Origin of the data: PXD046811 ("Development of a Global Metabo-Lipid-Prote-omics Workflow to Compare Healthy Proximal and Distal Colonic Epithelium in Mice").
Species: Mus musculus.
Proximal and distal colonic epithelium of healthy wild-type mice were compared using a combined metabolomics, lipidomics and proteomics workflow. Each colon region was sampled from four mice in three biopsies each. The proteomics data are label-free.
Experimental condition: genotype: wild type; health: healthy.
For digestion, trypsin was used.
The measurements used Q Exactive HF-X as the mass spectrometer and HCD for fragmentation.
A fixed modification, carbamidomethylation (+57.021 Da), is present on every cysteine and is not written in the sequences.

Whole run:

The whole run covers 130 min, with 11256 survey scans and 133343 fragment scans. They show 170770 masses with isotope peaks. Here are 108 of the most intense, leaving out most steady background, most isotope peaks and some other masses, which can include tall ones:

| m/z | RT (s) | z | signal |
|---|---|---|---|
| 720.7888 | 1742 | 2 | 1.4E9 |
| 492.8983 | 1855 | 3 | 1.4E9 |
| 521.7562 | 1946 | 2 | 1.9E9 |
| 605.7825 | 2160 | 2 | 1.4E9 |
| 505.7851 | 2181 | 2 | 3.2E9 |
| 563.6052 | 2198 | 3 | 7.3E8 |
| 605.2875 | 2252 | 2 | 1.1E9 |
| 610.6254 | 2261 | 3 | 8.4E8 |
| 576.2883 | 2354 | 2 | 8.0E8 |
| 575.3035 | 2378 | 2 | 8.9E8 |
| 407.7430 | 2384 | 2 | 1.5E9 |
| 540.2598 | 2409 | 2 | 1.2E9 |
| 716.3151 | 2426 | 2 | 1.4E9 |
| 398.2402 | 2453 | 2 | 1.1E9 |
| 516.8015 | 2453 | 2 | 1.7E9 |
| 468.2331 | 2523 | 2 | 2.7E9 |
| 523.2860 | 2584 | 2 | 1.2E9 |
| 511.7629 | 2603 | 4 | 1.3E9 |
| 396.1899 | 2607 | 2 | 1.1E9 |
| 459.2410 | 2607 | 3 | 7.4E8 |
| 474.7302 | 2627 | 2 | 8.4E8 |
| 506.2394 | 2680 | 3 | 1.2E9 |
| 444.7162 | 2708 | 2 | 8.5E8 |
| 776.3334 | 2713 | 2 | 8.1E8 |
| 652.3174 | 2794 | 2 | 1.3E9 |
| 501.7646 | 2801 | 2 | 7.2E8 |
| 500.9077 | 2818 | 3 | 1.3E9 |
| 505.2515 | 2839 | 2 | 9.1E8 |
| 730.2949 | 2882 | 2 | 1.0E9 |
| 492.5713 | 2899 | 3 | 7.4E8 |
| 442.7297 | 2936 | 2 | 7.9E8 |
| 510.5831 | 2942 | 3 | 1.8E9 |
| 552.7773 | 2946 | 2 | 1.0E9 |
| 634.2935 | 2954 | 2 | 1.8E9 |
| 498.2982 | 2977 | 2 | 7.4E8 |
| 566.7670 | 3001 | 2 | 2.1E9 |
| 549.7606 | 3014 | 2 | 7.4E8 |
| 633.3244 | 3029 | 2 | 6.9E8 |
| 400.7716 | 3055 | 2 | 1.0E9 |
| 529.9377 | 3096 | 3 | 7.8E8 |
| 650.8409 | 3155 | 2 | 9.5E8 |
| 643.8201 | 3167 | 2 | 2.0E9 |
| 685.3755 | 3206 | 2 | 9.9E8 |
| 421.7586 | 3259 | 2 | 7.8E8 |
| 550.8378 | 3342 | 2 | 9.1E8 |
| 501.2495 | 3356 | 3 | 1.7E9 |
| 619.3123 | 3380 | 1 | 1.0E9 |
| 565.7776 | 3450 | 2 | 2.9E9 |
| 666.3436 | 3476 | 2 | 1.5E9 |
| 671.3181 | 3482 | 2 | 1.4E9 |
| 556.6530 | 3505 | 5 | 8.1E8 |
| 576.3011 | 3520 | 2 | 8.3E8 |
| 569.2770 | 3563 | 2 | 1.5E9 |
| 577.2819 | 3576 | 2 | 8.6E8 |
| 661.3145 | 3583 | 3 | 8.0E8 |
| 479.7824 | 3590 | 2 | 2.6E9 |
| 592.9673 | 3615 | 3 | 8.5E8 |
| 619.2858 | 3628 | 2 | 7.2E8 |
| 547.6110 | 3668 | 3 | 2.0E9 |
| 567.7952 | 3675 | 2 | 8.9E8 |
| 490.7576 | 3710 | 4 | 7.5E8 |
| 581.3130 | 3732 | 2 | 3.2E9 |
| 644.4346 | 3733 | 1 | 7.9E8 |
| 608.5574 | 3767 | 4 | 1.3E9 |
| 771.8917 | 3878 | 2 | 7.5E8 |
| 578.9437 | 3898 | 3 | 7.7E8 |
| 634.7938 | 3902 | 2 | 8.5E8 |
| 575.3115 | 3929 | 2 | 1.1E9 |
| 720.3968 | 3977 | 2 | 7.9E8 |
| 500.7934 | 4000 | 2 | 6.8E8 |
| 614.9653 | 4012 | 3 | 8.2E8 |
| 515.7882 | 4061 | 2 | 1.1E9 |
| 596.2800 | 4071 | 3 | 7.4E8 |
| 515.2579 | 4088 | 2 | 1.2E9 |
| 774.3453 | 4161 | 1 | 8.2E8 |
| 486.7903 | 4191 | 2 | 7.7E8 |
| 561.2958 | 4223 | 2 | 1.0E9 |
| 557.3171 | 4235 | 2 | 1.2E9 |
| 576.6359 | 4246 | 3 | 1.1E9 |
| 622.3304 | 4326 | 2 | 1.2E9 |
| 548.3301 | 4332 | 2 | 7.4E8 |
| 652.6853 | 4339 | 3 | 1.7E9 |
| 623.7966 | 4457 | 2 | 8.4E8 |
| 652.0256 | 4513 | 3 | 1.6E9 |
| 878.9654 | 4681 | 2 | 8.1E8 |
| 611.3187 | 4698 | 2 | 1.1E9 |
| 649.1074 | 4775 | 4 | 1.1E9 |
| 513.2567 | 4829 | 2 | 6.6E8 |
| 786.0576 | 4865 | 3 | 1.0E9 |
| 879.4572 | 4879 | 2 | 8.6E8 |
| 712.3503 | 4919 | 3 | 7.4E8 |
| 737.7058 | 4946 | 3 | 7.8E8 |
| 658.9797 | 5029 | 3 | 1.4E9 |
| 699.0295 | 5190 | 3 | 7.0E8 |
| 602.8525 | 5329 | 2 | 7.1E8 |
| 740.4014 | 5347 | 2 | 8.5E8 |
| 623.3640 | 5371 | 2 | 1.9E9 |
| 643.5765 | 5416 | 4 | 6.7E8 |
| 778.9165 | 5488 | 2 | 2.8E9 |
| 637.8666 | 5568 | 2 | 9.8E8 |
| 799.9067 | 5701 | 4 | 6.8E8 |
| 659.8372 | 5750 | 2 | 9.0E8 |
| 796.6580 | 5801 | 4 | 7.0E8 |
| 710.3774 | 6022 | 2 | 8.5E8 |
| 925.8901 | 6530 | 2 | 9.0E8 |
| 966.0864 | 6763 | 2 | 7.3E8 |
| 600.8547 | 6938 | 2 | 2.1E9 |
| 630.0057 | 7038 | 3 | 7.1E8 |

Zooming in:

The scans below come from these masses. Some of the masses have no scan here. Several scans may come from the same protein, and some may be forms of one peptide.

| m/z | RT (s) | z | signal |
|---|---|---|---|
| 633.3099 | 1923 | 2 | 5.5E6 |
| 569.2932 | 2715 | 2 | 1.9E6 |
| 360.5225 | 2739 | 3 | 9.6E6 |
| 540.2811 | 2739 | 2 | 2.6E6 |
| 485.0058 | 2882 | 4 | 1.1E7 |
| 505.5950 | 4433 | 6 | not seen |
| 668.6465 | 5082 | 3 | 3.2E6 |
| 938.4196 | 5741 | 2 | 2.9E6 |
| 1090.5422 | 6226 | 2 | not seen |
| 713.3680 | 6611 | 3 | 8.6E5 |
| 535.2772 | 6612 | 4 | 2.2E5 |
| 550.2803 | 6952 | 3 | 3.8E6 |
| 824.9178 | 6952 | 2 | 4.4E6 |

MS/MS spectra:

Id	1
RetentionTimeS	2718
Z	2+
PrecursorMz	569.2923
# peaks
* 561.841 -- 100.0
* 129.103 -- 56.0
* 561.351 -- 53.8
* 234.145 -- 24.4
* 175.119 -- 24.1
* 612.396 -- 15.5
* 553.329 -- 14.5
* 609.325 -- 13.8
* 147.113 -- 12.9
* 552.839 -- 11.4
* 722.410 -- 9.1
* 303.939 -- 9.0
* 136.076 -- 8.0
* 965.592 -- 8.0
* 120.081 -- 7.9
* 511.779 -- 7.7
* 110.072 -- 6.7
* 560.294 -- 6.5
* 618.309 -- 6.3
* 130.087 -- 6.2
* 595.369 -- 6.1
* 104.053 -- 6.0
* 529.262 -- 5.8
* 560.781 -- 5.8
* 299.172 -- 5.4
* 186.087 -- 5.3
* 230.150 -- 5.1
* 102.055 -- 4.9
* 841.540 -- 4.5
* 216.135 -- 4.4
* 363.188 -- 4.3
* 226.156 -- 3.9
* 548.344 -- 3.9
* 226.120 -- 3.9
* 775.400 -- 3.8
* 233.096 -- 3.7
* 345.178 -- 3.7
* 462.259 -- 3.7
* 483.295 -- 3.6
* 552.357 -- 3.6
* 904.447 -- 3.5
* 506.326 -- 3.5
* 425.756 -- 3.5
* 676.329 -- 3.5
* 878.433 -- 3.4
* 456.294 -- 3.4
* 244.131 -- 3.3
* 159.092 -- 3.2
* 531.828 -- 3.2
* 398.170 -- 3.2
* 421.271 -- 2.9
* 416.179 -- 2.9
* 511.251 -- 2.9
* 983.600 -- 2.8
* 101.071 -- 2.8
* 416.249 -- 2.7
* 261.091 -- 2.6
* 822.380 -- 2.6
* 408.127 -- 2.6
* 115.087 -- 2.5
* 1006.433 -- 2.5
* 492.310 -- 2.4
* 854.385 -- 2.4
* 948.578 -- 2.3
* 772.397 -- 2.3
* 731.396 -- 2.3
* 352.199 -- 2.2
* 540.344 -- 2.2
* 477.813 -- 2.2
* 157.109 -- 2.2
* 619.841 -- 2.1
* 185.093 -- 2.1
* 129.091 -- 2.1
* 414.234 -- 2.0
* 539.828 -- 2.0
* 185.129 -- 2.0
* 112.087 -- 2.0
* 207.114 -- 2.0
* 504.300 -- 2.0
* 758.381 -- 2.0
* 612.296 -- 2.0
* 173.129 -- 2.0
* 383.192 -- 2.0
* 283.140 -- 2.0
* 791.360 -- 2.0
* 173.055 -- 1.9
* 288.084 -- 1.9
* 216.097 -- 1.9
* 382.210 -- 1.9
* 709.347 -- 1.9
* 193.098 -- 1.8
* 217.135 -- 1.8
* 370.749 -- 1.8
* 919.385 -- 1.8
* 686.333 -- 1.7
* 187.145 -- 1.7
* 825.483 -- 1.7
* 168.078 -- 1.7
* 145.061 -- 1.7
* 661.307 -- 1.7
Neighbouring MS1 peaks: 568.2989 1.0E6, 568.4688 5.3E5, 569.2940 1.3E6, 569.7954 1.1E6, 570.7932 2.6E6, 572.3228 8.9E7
Marked peaks:
y1-H2O	129.103
y2	234.145
y5	609.325
y1	147.113
y6	722.410
Imm-F	120.081
y9++	511.779
precursor-H2O++	560.294
y1-NH3	130.087
b5	529.262
precursor-NH3++	560.781
Imm-E	102.055
y2-H2O	216.135
y3	363.188
b7	775.400
y3-H2O	345.178
y4	462.259
b8	904.447
y7++	425.756
b6	676.329
b4-H2O	398.170
b4	416.179
b5-H2O	511.251
int GDKI	414.234
b7-NH3	758.381
b2	173.055
b3	288.084
a2	145.061
Matches:
#1 DGDKIFVESK - confident, 99%
Source protein: Tubulin-specific chaperone cofactor E-like protein (Tbcel, Q8C5W3)

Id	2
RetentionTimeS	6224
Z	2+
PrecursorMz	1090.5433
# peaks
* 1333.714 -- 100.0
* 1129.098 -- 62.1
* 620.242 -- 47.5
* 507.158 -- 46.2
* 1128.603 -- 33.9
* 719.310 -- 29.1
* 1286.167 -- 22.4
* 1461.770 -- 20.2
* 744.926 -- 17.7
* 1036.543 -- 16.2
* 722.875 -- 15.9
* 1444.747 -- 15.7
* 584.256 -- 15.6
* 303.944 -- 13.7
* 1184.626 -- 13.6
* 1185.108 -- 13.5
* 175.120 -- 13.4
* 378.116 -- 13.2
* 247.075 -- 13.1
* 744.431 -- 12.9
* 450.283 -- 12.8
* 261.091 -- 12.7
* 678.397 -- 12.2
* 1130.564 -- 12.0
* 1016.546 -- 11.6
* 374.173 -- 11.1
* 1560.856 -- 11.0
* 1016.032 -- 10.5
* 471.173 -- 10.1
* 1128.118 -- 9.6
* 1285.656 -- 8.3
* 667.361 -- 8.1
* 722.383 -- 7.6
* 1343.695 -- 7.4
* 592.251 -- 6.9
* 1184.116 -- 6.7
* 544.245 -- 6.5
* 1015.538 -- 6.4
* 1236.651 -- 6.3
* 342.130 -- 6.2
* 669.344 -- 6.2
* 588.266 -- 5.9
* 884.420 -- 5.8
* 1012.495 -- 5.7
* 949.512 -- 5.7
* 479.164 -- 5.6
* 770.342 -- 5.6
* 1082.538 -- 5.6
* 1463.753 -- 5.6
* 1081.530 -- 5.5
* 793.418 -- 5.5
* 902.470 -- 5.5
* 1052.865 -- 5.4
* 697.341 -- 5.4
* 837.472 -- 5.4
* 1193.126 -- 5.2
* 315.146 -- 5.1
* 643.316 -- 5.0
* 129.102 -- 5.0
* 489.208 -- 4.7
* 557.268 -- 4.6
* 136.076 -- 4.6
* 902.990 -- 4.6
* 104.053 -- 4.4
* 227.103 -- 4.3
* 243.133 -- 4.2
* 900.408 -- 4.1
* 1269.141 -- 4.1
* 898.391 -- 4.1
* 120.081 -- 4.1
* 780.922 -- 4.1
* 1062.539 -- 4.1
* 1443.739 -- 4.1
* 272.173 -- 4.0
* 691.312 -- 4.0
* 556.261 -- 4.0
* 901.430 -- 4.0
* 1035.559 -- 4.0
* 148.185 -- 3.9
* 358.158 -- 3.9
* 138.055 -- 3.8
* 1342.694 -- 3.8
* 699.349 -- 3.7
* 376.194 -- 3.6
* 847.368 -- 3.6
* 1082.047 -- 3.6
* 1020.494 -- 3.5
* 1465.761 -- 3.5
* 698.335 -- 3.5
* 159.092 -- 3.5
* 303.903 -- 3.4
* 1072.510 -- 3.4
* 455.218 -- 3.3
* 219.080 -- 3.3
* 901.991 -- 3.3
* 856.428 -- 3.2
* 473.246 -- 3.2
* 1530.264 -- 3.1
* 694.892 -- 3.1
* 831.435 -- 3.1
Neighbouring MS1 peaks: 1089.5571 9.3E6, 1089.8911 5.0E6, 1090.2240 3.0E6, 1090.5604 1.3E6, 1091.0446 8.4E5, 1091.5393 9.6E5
Marked peaks:
y12	1333.714
b5	620.242
b4	507.158
b6	719.310
y13	1461.770
y9	1036.543
y13-NH3++	722.875
y13-NH3	1444.747
y1	175.120
b3	378.116
b2	247.075
y3	450.283
int ME	261.091
y5	678.397
int MEL	374.173
y14	1560.856
y12++	667.361
y13-H2O++	722.383
a5	592.251
y11	1236.651
y8	949.512
a4	479.164
precursor-H2O++	1081.530
y6	793.418
y15++	837.472
Imm-M	104.053
int EL	243.133
Imm-F	120.081
y14++	780.922
a6	691.312
b7	847.368
a2	219.080
y16++	901.991
int MELV	473.246
Matches:
#1 DMMELVQPSISGVDLDKFR - confident, 99%
Source protein: Secretagogin (Scgn, Q91WD9)

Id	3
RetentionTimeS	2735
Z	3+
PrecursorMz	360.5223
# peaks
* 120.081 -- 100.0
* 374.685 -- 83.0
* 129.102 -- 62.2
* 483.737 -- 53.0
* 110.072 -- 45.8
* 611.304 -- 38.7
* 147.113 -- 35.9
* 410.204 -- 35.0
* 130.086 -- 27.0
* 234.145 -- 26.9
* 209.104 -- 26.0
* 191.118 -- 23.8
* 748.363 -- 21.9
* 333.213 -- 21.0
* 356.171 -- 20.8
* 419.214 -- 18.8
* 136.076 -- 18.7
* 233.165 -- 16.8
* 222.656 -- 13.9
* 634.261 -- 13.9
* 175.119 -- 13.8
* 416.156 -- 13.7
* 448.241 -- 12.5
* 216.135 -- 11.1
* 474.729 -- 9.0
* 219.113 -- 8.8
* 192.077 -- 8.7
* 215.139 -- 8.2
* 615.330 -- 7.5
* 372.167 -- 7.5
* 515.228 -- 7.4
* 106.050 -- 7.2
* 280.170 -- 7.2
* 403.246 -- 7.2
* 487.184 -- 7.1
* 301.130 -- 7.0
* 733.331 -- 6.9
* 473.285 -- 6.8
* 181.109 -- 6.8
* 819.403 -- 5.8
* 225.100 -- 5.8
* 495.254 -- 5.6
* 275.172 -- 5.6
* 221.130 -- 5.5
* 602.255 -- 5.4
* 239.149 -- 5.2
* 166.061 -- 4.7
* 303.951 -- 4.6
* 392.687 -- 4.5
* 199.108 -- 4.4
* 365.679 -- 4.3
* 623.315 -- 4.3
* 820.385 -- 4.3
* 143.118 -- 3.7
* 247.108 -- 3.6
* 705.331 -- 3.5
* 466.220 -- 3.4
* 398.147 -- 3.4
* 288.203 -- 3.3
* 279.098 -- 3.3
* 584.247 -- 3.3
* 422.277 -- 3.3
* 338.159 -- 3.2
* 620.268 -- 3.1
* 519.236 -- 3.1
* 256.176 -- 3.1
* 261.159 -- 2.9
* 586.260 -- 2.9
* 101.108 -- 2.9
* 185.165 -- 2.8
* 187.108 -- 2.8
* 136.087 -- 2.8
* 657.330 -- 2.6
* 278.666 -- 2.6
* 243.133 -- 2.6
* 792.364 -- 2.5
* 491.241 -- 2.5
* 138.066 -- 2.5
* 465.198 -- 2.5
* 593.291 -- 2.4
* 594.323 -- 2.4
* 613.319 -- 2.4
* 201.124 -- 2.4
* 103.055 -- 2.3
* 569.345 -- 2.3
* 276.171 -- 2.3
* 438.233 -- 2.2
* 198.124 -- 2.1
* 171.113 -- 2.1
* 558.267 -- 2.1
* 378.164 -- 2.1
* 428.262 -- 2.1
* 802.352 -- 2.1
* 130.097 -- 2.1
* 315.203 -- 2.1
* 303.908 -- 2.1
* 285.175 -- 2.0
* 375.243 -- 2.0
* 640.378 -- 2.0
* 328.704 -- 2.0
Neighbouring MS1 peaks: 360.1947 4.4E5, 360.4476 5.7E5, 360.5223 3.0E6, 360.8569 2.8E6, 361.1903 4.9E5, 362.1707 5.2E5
Marked peaks:
Imm-F	120.081
y6++	374.685
y1-H2O	129.102
y8++	483.737
Imm-H	110.072
y5	611.304
y1	147.113
y7++	410.204
y1-NH3	130.086
y2	234.145
int AH	209.104
int FA-CO	191.118
y6	748.363
y3	333.213
int FAH	356.171
Imm-Y	136.076
a2	233.165
int HYD	416.156
y4	448.241
y2-H2O	216.135
y8-H2O++	474.729
int FA	219.113
int AHY	372.167
int HYDV	515.228
int HY	301.130
int AH-CO	181.109
y7	819.403
y6-H2O++	365.679
int YD	279.098
int FAHY	519.236
b2	261.159
Imm-K	101.108
int VS	187.108
int YDVS	465.198
y5-H2O	593.291
int YDV	378.164
y3-H2O	315.203
Matches:
#1 IFAHYDVSK - confident, 99%
Source protein: Secretagogin (Scgn, Q91WD9)

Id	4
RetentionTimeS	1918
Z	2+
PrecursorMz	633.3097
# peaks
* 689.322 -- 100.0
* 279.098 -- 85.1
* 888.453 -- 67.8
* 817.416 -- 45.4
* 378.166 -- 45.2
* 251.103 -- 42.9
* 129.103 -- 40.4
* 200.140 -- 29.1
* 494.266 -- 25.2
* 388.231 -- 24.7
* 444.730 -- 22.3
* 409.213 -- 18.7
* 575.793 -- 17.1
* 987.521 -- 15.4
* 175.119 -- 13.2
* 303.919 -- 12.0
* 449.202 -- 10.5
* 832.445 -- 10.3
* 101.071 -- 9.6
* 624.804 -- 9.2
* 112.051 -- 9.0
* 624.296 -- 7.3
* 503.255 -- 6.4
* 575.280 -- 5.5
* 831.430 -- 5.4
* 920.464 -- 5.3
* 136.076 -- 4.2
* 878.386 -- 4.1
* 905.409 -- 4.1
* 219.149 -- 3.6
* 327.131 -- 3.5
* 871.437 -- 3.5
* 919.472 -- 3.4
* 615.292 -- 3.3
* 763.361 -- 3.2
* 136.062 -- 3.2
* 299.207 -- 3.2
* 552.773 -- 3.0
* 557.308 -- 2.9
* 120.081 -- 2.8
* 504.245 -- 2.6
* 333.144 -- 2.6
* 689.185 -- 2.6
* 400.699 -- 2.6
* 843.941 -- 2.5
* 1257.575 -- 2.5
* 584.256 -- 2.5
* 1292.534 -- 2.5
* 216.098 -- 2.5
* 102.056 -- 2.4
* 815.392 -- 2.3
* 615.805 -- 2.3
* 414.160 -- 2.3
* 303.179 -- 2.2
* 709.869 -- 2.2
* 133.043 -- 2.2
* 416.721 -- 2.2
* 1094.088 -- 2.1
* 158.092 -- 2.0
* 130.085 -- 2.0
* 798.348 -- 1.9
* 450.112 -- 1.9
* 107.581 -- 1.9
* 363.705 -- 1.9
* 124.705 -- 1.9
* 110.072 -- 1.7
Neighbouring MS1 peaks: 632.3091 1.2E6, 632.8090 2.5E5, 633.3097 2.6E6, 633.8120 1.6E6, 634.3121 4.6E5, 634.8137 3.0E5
Marked peaks:
y6	689.322
b2	279.098
y8	888.453
y7	817.416
b3	378.166
a2	251.103
int AK	200.140
y9++	494.266
y3	388.231
y8++	444.730
y7++	409.213
y10++	575.793
y9	987.521
y1	175.119
b4	449.202
y4	503.255
Imm-Y	136.076
b8	878.386
b7	763.361
int VAK	299.207
y7-NH3++	400.699
Imm-E	102.056
y1-NH3	158.092
Matches:
#1 DYVAKGEDVNR - confident, 99%
Source protein: Myotrophin (Mtpn, P62774)

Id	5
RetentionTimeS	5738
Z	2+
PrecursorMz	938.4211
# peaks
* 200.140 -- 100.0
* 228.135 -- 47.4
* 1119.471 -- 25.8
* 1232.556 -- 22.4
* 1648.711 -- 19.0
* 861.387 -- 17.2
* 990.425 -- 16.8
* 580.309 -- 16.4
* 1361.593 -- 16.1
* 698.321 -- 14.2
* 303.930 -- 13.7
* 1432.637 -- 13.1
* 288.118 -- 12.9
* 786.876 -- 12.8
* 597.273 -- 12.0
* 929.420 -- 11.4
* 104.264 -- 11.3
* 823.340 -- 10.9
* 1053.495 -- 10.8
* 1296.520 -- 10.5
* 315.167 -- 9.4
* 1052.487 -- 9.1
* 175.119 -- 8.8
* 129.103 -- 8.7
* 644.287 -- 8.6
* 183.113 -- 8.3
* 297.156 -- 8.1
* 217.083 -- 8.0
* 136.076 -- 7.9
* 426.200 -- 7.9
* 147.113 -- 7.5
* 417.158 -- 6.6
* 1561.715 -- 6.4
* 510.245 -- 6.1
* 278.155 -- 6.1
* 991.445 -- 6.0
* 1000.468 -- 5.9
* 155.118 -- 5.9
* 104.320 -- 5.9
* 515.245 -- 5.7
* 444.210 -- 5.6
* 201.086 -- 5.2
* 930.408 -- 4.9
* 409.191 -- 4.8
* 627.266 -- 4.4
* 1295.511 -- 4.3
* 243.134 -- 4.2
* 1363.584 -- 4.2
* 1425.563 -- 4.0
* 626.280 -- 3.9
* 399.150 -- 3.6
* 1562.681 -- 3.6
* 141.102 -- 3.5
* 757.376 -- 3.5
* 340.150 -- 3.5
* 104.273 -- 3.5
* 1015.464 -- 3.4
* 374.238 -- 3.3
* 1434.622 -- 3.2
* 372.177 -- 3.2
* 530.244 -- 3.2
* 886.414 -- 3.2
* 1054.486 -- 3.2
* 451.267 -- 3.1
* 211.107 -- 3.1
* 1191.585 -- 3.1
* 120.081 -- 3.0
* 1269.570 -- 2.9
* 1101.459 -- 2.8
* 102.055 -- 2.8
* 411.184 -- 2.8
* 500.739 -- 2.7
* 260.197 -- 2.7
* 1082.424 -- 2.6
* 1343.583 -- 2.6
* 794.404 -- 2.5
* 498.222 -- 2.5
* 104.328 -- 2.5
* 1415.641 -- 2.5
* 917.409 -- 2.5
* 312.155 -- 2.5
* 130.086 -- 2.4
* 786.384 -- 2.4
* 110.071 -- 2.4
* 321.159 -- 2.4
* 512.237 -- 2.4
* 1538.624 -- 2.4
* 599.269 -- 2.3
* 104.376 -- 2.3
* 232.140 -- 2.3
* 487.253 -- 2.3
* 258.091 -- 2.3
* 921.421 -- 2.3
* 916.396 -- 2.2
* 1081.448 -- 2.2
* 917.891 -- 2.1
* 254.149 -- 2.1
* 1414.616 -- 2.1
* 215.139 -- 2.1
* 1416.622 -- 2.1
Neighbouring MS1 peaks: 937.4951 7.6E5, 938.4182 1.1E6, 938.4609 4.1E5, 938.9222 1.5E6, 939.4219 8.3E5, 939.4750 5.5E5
Marked peaks:
a2	200.140
b2	228.135
y9	1119.471
y10	1232.556
y14	1648.711
y7	861.387
y8	990.425
y11	1361.593
y6	698.321
y12	1432.637
int SEA	288.118
y5	597.273
precursor-H2O++	929.420
b3	315.167
y1-H2O	129.103
b6	644.287
b3-H2O	297.156
int SE	217.083
Imm-Y	136.076
b4-H2O	426.200
y1	147.113
y4	510.245
y2	278.155
b5	515.245
b4	444.210
int EA	201.086
y3	409.191
b6-NH3	627.266
int EL	243.134
b6-H2O	626.280
b7	757.376
b9	1015.464
int ELE	372.177
b8	886.414
b2-NH3	211.107
y9-H2O	1101.459
Imm-E	102.055
y11-H2O	1343.583
b5-NH3	498.222
y1-NH3	130.086
a5	487.253
y12-H2O	1414.616
int EL-CO	215.139
Matches:
#1 NISEAELEEYTSTMMK - confident, 99%
Source protein: Secretagogin (Scgn, Q91WD9)

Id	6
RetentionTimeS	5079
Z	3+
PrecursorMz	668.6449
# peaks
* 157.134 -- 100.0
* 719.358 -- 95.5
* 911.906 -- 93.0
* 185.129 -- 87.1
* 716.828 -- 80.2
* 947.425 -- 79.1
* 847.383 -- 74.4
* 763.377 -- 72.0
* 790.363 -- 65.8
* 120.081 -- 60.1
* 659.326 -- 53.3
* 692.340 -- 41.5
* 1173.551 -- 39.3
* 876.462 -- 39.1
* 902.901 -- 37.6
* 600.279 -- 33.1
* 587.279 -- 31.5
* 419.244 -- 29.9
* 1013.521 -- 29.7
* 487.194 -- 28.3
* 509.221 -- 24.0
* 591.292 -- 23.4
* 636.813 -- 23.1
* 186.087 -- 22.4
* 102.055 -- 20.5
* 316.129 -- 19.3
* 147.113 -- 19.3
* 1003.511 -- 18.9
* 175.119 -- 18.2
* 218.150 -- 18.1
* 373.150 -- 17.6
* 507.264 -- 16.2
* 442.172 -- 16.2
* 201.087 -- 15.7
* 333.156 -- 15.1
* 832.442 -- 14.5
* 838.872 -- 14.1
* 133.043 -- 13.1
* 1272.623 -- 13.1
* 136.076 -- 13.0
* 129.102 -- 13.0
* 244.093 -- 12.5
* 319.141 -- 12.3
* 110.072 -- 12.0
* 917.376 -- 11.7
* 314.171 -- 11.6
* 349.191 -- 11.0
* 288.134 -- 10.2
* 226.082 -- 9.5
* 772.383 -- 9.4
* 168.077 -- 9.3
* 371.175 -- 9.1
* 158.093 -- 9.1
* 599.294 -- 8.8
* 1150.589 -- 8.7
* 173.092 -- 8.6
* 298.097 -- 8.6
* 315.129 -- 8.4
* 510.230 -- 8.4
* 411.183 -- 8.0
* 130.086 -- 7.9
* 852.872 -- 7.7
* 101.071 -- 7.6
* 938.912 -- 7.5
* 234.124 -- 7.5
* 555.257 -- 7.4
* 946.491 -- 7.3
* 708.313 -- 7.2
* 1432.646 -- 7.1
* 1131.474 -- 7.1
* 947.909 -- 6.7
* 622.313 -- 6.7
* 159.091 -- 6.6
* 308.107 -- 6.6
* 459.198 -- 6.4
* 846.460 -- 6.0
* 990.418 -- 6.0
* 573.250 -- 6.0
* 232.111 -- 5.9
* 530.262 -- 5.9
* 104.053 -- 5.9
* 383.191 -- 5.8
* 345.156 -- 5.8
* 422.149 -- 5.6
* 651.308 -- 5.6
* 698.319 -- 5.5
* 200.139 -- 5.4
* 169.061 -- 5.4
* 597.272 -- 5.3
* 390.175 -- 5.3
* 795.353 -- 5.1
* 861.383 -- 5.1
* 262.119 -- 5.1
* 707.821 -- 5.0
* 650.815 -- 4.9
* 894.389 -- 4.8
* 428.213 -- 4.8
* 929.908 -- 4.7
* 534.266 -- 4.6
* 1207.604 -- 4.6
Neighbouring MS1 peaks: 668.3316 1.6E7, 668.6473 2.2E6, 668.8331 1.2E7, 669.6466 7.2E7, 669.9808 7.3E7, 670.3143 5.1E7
Compared with scan 5, this peptide measures about 128.09 Da heavier. The peaks in common include that scan's y1, y5, y6, y7, y8 and y12. Shifted by that mass: scan 5's b6 to 772.383 (b7 here).
Marked peaks:
y12++	716.828
Imm-E	102.055
y1	147.113
Imm-Y	136.076
y1-H2O	129.102
b7	772.383
y1-NH3	130.086
y12-NH3++	708.313
y12	1432.646
y8	990.418
Imm-M	104.053
y6	698.319
y5	597.272
y7	861.383
y12-H2O++	707.821
y16-NH3++	929.908
Matches:
#1 KNISEAELEEYTSTMMK - probable, 90%
Source protein: Secretagogin (Scgn, Q91WD9)

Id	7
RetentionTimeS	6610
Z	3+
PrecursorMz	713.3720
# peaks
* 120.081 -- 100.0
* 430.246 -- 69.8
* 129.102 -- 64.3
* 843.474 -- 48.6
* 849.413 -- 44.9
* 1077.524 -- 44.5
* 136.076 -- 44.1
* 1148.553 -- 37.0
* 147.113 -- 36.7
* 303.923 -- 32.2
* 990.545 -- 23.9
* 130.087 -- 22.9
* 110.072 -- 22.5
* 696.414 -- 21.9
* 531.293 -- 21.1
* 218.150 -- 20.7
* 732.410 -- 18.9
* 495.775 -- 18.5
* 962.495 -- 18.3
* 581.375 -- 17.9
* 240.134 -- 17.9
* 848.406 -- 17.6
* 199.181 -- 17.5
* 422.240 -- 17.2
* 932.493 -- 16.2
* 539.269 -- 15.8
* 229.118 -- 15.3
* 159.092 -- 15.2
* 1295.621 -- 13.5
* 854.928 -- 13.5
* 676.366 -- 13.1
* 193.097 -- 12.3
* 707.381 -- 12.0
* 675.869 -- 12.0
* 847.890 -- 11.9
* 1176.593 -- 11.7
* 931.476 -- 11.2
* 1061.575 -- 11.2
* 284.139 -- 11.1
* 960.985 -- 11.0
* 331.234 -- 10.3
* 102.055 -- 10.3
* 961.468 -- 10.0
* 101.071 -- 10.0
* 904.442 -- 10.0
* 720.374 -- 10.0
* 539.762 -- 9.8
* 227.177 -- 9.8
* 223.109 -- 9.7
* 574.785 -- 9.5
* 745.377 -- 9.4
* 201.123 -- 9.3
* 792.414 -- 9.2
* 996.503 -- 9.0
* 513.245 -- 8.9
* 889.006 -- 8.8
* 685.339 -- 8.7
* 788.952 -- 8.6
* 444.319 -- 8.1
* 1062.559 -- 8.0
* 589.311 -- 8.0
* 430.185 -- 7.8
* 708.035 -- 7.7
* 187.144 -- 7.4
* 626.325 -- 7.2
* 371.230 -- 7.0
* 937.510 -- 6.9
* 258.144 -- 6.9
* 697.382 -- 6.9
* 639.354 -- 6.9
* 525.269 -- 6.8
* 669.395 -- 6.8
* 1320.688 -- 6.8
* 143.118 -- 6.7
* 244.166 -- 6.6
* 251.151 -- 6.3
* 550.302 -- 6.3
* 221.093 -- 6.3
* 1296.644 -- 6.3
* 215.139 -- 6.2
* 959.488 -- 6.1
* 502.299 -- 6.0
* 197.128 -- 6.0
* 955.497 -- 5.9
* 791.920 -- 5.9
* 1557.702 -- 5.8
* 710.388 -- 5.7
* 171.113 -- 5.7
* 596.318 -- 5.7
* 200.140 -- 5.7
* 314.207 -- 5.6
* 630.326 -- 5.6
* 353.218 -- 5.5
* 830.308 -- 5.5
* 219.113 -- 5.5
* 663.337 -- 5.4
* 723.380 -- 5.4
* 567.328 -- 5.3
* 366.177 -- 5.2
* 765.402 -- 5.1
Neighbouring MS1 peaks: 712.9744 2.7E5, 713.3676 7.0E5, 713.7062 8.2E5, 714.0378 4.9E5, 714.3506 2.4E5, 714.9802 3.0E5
Marked peaks:
Imm-F	120.081
y1-H2O	129.102
y7	843.474
b7	849.413
b9	1077.524
Imm-Y	136.076
b10	1148.553
y1	147.113
y8	990.545
y1-NH3	130.087
Imm-H	110.072
y6	696.414
y9++	531.293
y2	218.150
y8++	495.775
b8	962.495
y5	581.375
int LL-CO	199.181
y7++	422.240
b9++	539.269
int LD	229.118
b11	1295.621
a2	193.097
b14++	847.890
y10	1176.593
y9	1061.575
b16++	960.985
y3	331.234
Imm-E	102.055
b15++	904.442
b6	720.374
int LL	227.177
b10++	574.785
y2-NH3	201.123
b17++	996.503
int FDHL	513.245
y4	444.319
int HL	251.151
b2	221.093
b13	1557.702
y2-H2O	200.140
y3-NH3	314.207
int AF	219.113
int DHL	366.177
Matches:
#1 GYIRETELDAFFDHLLAK - confident, 99%
Source protein: Secretagogin (Scgn, Q91WD9)

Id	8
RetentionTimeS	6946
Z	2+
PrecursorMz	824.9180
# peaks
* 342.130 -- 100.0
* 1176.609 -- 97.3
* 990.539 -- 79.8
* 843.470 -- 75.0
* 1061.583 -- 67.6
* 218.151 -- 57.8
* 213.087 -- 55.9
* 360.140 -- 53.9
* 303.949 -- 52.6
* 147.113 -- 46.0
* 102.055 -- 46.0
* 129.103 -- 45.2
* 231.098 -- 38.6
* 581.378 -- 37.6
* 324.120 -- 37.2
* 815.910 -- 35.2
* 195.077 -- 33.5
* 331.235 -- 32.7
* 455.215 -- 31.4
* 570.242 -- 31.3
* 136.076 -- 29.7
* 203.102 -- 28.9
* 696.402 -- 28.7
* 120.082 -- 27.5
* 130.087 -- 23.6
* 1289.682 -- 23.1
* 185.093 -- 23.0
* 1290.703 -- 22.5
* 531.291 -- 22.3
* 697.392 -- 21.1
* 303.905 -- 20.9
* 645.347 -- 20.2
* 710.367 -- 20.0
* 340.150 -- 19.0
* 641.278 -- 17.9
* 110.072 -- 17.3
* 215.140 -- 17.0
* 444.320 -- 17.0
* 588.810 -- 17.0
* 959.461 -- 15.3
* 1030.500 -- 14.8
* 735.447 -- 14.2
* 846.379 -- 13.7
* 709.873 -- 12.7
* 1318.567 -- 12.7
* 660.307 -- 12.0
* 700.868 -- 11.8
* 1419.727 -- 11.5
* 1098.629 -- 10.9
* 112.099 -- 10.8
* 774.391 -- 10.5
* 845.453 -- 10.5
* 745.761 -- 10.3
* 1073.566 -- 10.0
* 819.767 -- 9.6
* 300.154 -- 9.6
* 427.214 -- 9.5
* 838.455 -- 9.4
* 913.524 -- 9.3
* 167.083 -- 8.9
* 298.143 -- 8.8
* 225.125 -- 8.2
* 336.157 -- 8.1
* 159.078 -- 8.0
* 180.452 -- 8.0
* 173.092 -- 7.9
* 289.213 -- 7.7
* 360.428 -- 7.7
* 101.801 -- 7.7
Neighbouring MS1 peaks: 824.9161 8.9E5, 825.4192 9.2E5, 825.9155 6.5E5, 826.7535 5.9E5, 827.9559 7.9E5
Against scan 7, the neutral mass is about 489.27 Da lighter. Shared peaks include scan 7's y4, y5, y6, y7, y8, y9, y9++ and y10. Shifted by that mass: scan 7's b6 to 231.098 (b2 here), b7 to 360.140 (b3 here).
Marked peaks:
b3-H2O	342.130
y10	1176.609
y8	990.539
y7	843.470
y9	1061.583
y2	218.151
b2-H2O	213.087
b3	360.140
y1	147.113
a1	102.055
y1-H2O	129.103
b2	231.098
y5	581.378
precursor-H2O++	815.910
y3	331.235
b4-H2O	455.215
b5-H2O	570.242
a2	203.102
y6	696.402
Imm-F	120.082
y1-NH3	130.087
y11	1289.682
y9++	531.291
y11++	645.347
b6-H2O	641.278
Imm-H	110.072
y4	444.320
y10++	588.810
y12++	709.873
y12-H2O++	700.868
int LDA	300.154
Matches:
#1 ETELDAFFDHLLAK - confident, 99%
Source protein: Secretagogin (Scgn, Q91WD9)

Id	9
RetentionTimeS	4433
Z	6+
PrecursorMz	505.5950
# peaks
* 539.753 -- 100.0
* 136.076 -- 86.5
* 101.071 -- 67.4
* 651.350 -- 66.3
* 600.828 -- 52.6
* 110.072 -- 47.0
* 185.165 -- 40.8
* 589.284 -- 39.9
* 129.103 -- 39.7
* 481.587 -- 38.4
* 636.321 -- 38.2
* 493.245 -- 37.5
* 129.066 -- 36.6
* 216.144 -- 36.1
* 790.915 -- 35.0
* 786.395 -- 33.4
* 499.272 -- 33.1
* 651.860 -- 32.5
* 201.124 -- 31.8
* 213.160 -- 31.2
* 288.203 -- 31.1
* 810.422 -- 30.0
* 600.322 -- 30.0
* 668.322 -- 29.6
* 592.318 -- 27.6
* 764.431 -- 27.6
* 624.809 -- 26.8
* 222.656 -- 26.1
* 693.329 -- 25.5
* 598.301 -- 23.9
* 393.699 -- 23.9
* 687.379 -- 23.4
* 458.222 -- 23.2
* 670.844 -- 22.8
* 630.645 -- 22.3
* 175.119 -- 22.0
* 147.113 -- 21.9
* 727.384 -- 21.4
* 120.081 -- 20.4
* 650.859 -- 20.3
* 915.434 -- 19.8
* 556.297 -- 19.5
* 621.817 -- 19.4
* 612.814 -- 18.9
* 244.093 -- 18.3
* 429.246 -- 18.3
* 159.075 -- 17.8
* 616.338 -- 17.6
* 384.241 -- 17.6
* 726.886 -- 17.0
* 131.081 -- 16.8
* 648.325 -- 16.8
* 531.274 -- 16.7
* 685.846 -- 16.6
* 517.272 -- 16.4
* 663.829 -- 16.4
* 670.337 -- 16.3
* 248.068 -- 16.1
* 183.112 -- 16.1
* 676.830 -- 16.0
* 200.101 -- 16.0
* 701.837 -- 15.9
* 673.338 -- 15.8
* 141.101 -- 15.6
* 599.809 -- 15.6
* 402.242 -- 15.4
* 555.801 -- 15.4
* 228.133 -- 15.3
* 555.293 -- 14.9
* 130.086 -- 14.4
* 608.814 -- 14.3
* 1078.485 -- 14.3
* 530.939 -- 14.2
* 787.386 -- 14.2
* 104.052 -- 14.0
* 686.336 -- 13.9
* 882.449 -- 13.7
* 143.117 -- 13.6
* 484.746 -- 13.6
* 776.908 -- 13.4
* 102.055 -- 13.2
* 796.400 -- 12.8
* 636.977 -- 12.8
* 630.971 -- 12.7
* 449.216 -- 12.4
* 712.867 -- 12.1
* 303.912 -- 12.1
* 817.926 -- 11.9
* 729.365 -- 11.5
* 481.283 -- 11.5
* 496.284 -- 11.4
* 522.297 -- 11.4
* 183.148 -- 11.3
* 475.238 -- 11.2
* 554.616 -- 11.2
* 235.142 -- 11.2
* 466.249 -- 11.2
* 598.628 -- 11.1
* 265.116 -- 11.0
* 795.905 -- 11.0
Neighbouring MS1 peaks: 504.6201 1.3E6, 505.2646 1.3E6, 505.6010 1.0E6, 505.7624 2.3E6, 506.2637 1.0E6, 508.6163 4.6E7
Marked peaks:
y9++	539.753
Imm-Y	136.076
a2	101.071
Imm-H	110.072
y10++	589.284
y1-H2O	129.103
y4	493.245
b2	129.066
b15++	790.915
y7	786.395
y12++	668.322
y5	592.318
y11++	624.809
y7++	393.699
y8++	458.222
y1	147.113
y8	915.434
b3	244.093
b13++	685.846
y1-NH3	130.086
Imm-E	102.055
y8-H2O++	449.216
y6	729.365
y4-H2O	475.238
Matches:
#1 GADINAPDKHHITPLLSAVYEGHVSCVK - confident, 99%
Source protein: Myotrophin (Mtpn, P62774)

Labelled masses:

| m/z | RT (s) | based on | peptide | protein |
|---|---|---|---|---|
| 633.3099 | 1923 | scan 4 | DYVAKGEDVNR | Mtpn |
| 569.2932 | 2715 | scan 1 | DGDKIFVESK | Tbcel |
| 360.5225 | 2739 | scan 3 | IFAHYDVSK | Scgn |
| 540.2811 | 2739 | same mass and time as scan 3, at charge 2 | IFAHYDVSK | Scgn |
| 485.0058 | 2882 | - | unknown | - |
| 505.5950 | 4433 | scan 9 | GADINAPDKHHITPLLSAVYEGHVSCVK | Mtpn |
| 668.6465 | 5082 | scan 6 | KNISEAELEEYTSTMMK | Scgn |
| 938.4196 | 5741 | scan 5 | NISEAELEEYTSTMMK | Scgn |
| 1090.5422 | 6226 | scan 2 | DMMELVQPSISGVDLDKFR | Scgn |
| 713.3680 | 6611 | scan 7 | GYIRETELDAFFDHLLAK | Scgn |
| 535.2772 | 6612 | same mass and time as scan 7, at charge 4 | GYIRETELDAFFDHLLAK | Scgn |
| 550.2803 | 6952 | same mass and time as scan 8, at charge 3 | ETELDAFFDHLLAK | Scgn |
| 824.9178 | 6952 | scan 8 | ETELDAFFDHLLAK | Scgn |

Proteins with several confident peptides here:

- Scans 2, 3, 5, 6, 7 and 8: 6 peptides of Secretagogin (Scgn, Q91WD9). These scans cover residues 30-47, 143-159, 205-213 and 228-246 of its 276 residues.
- Scans 4 and 9: 2 peptides of Myotrophin (Mtpn, P62774). These scans cover residues 20-30 and 58-85 of its 118 residues.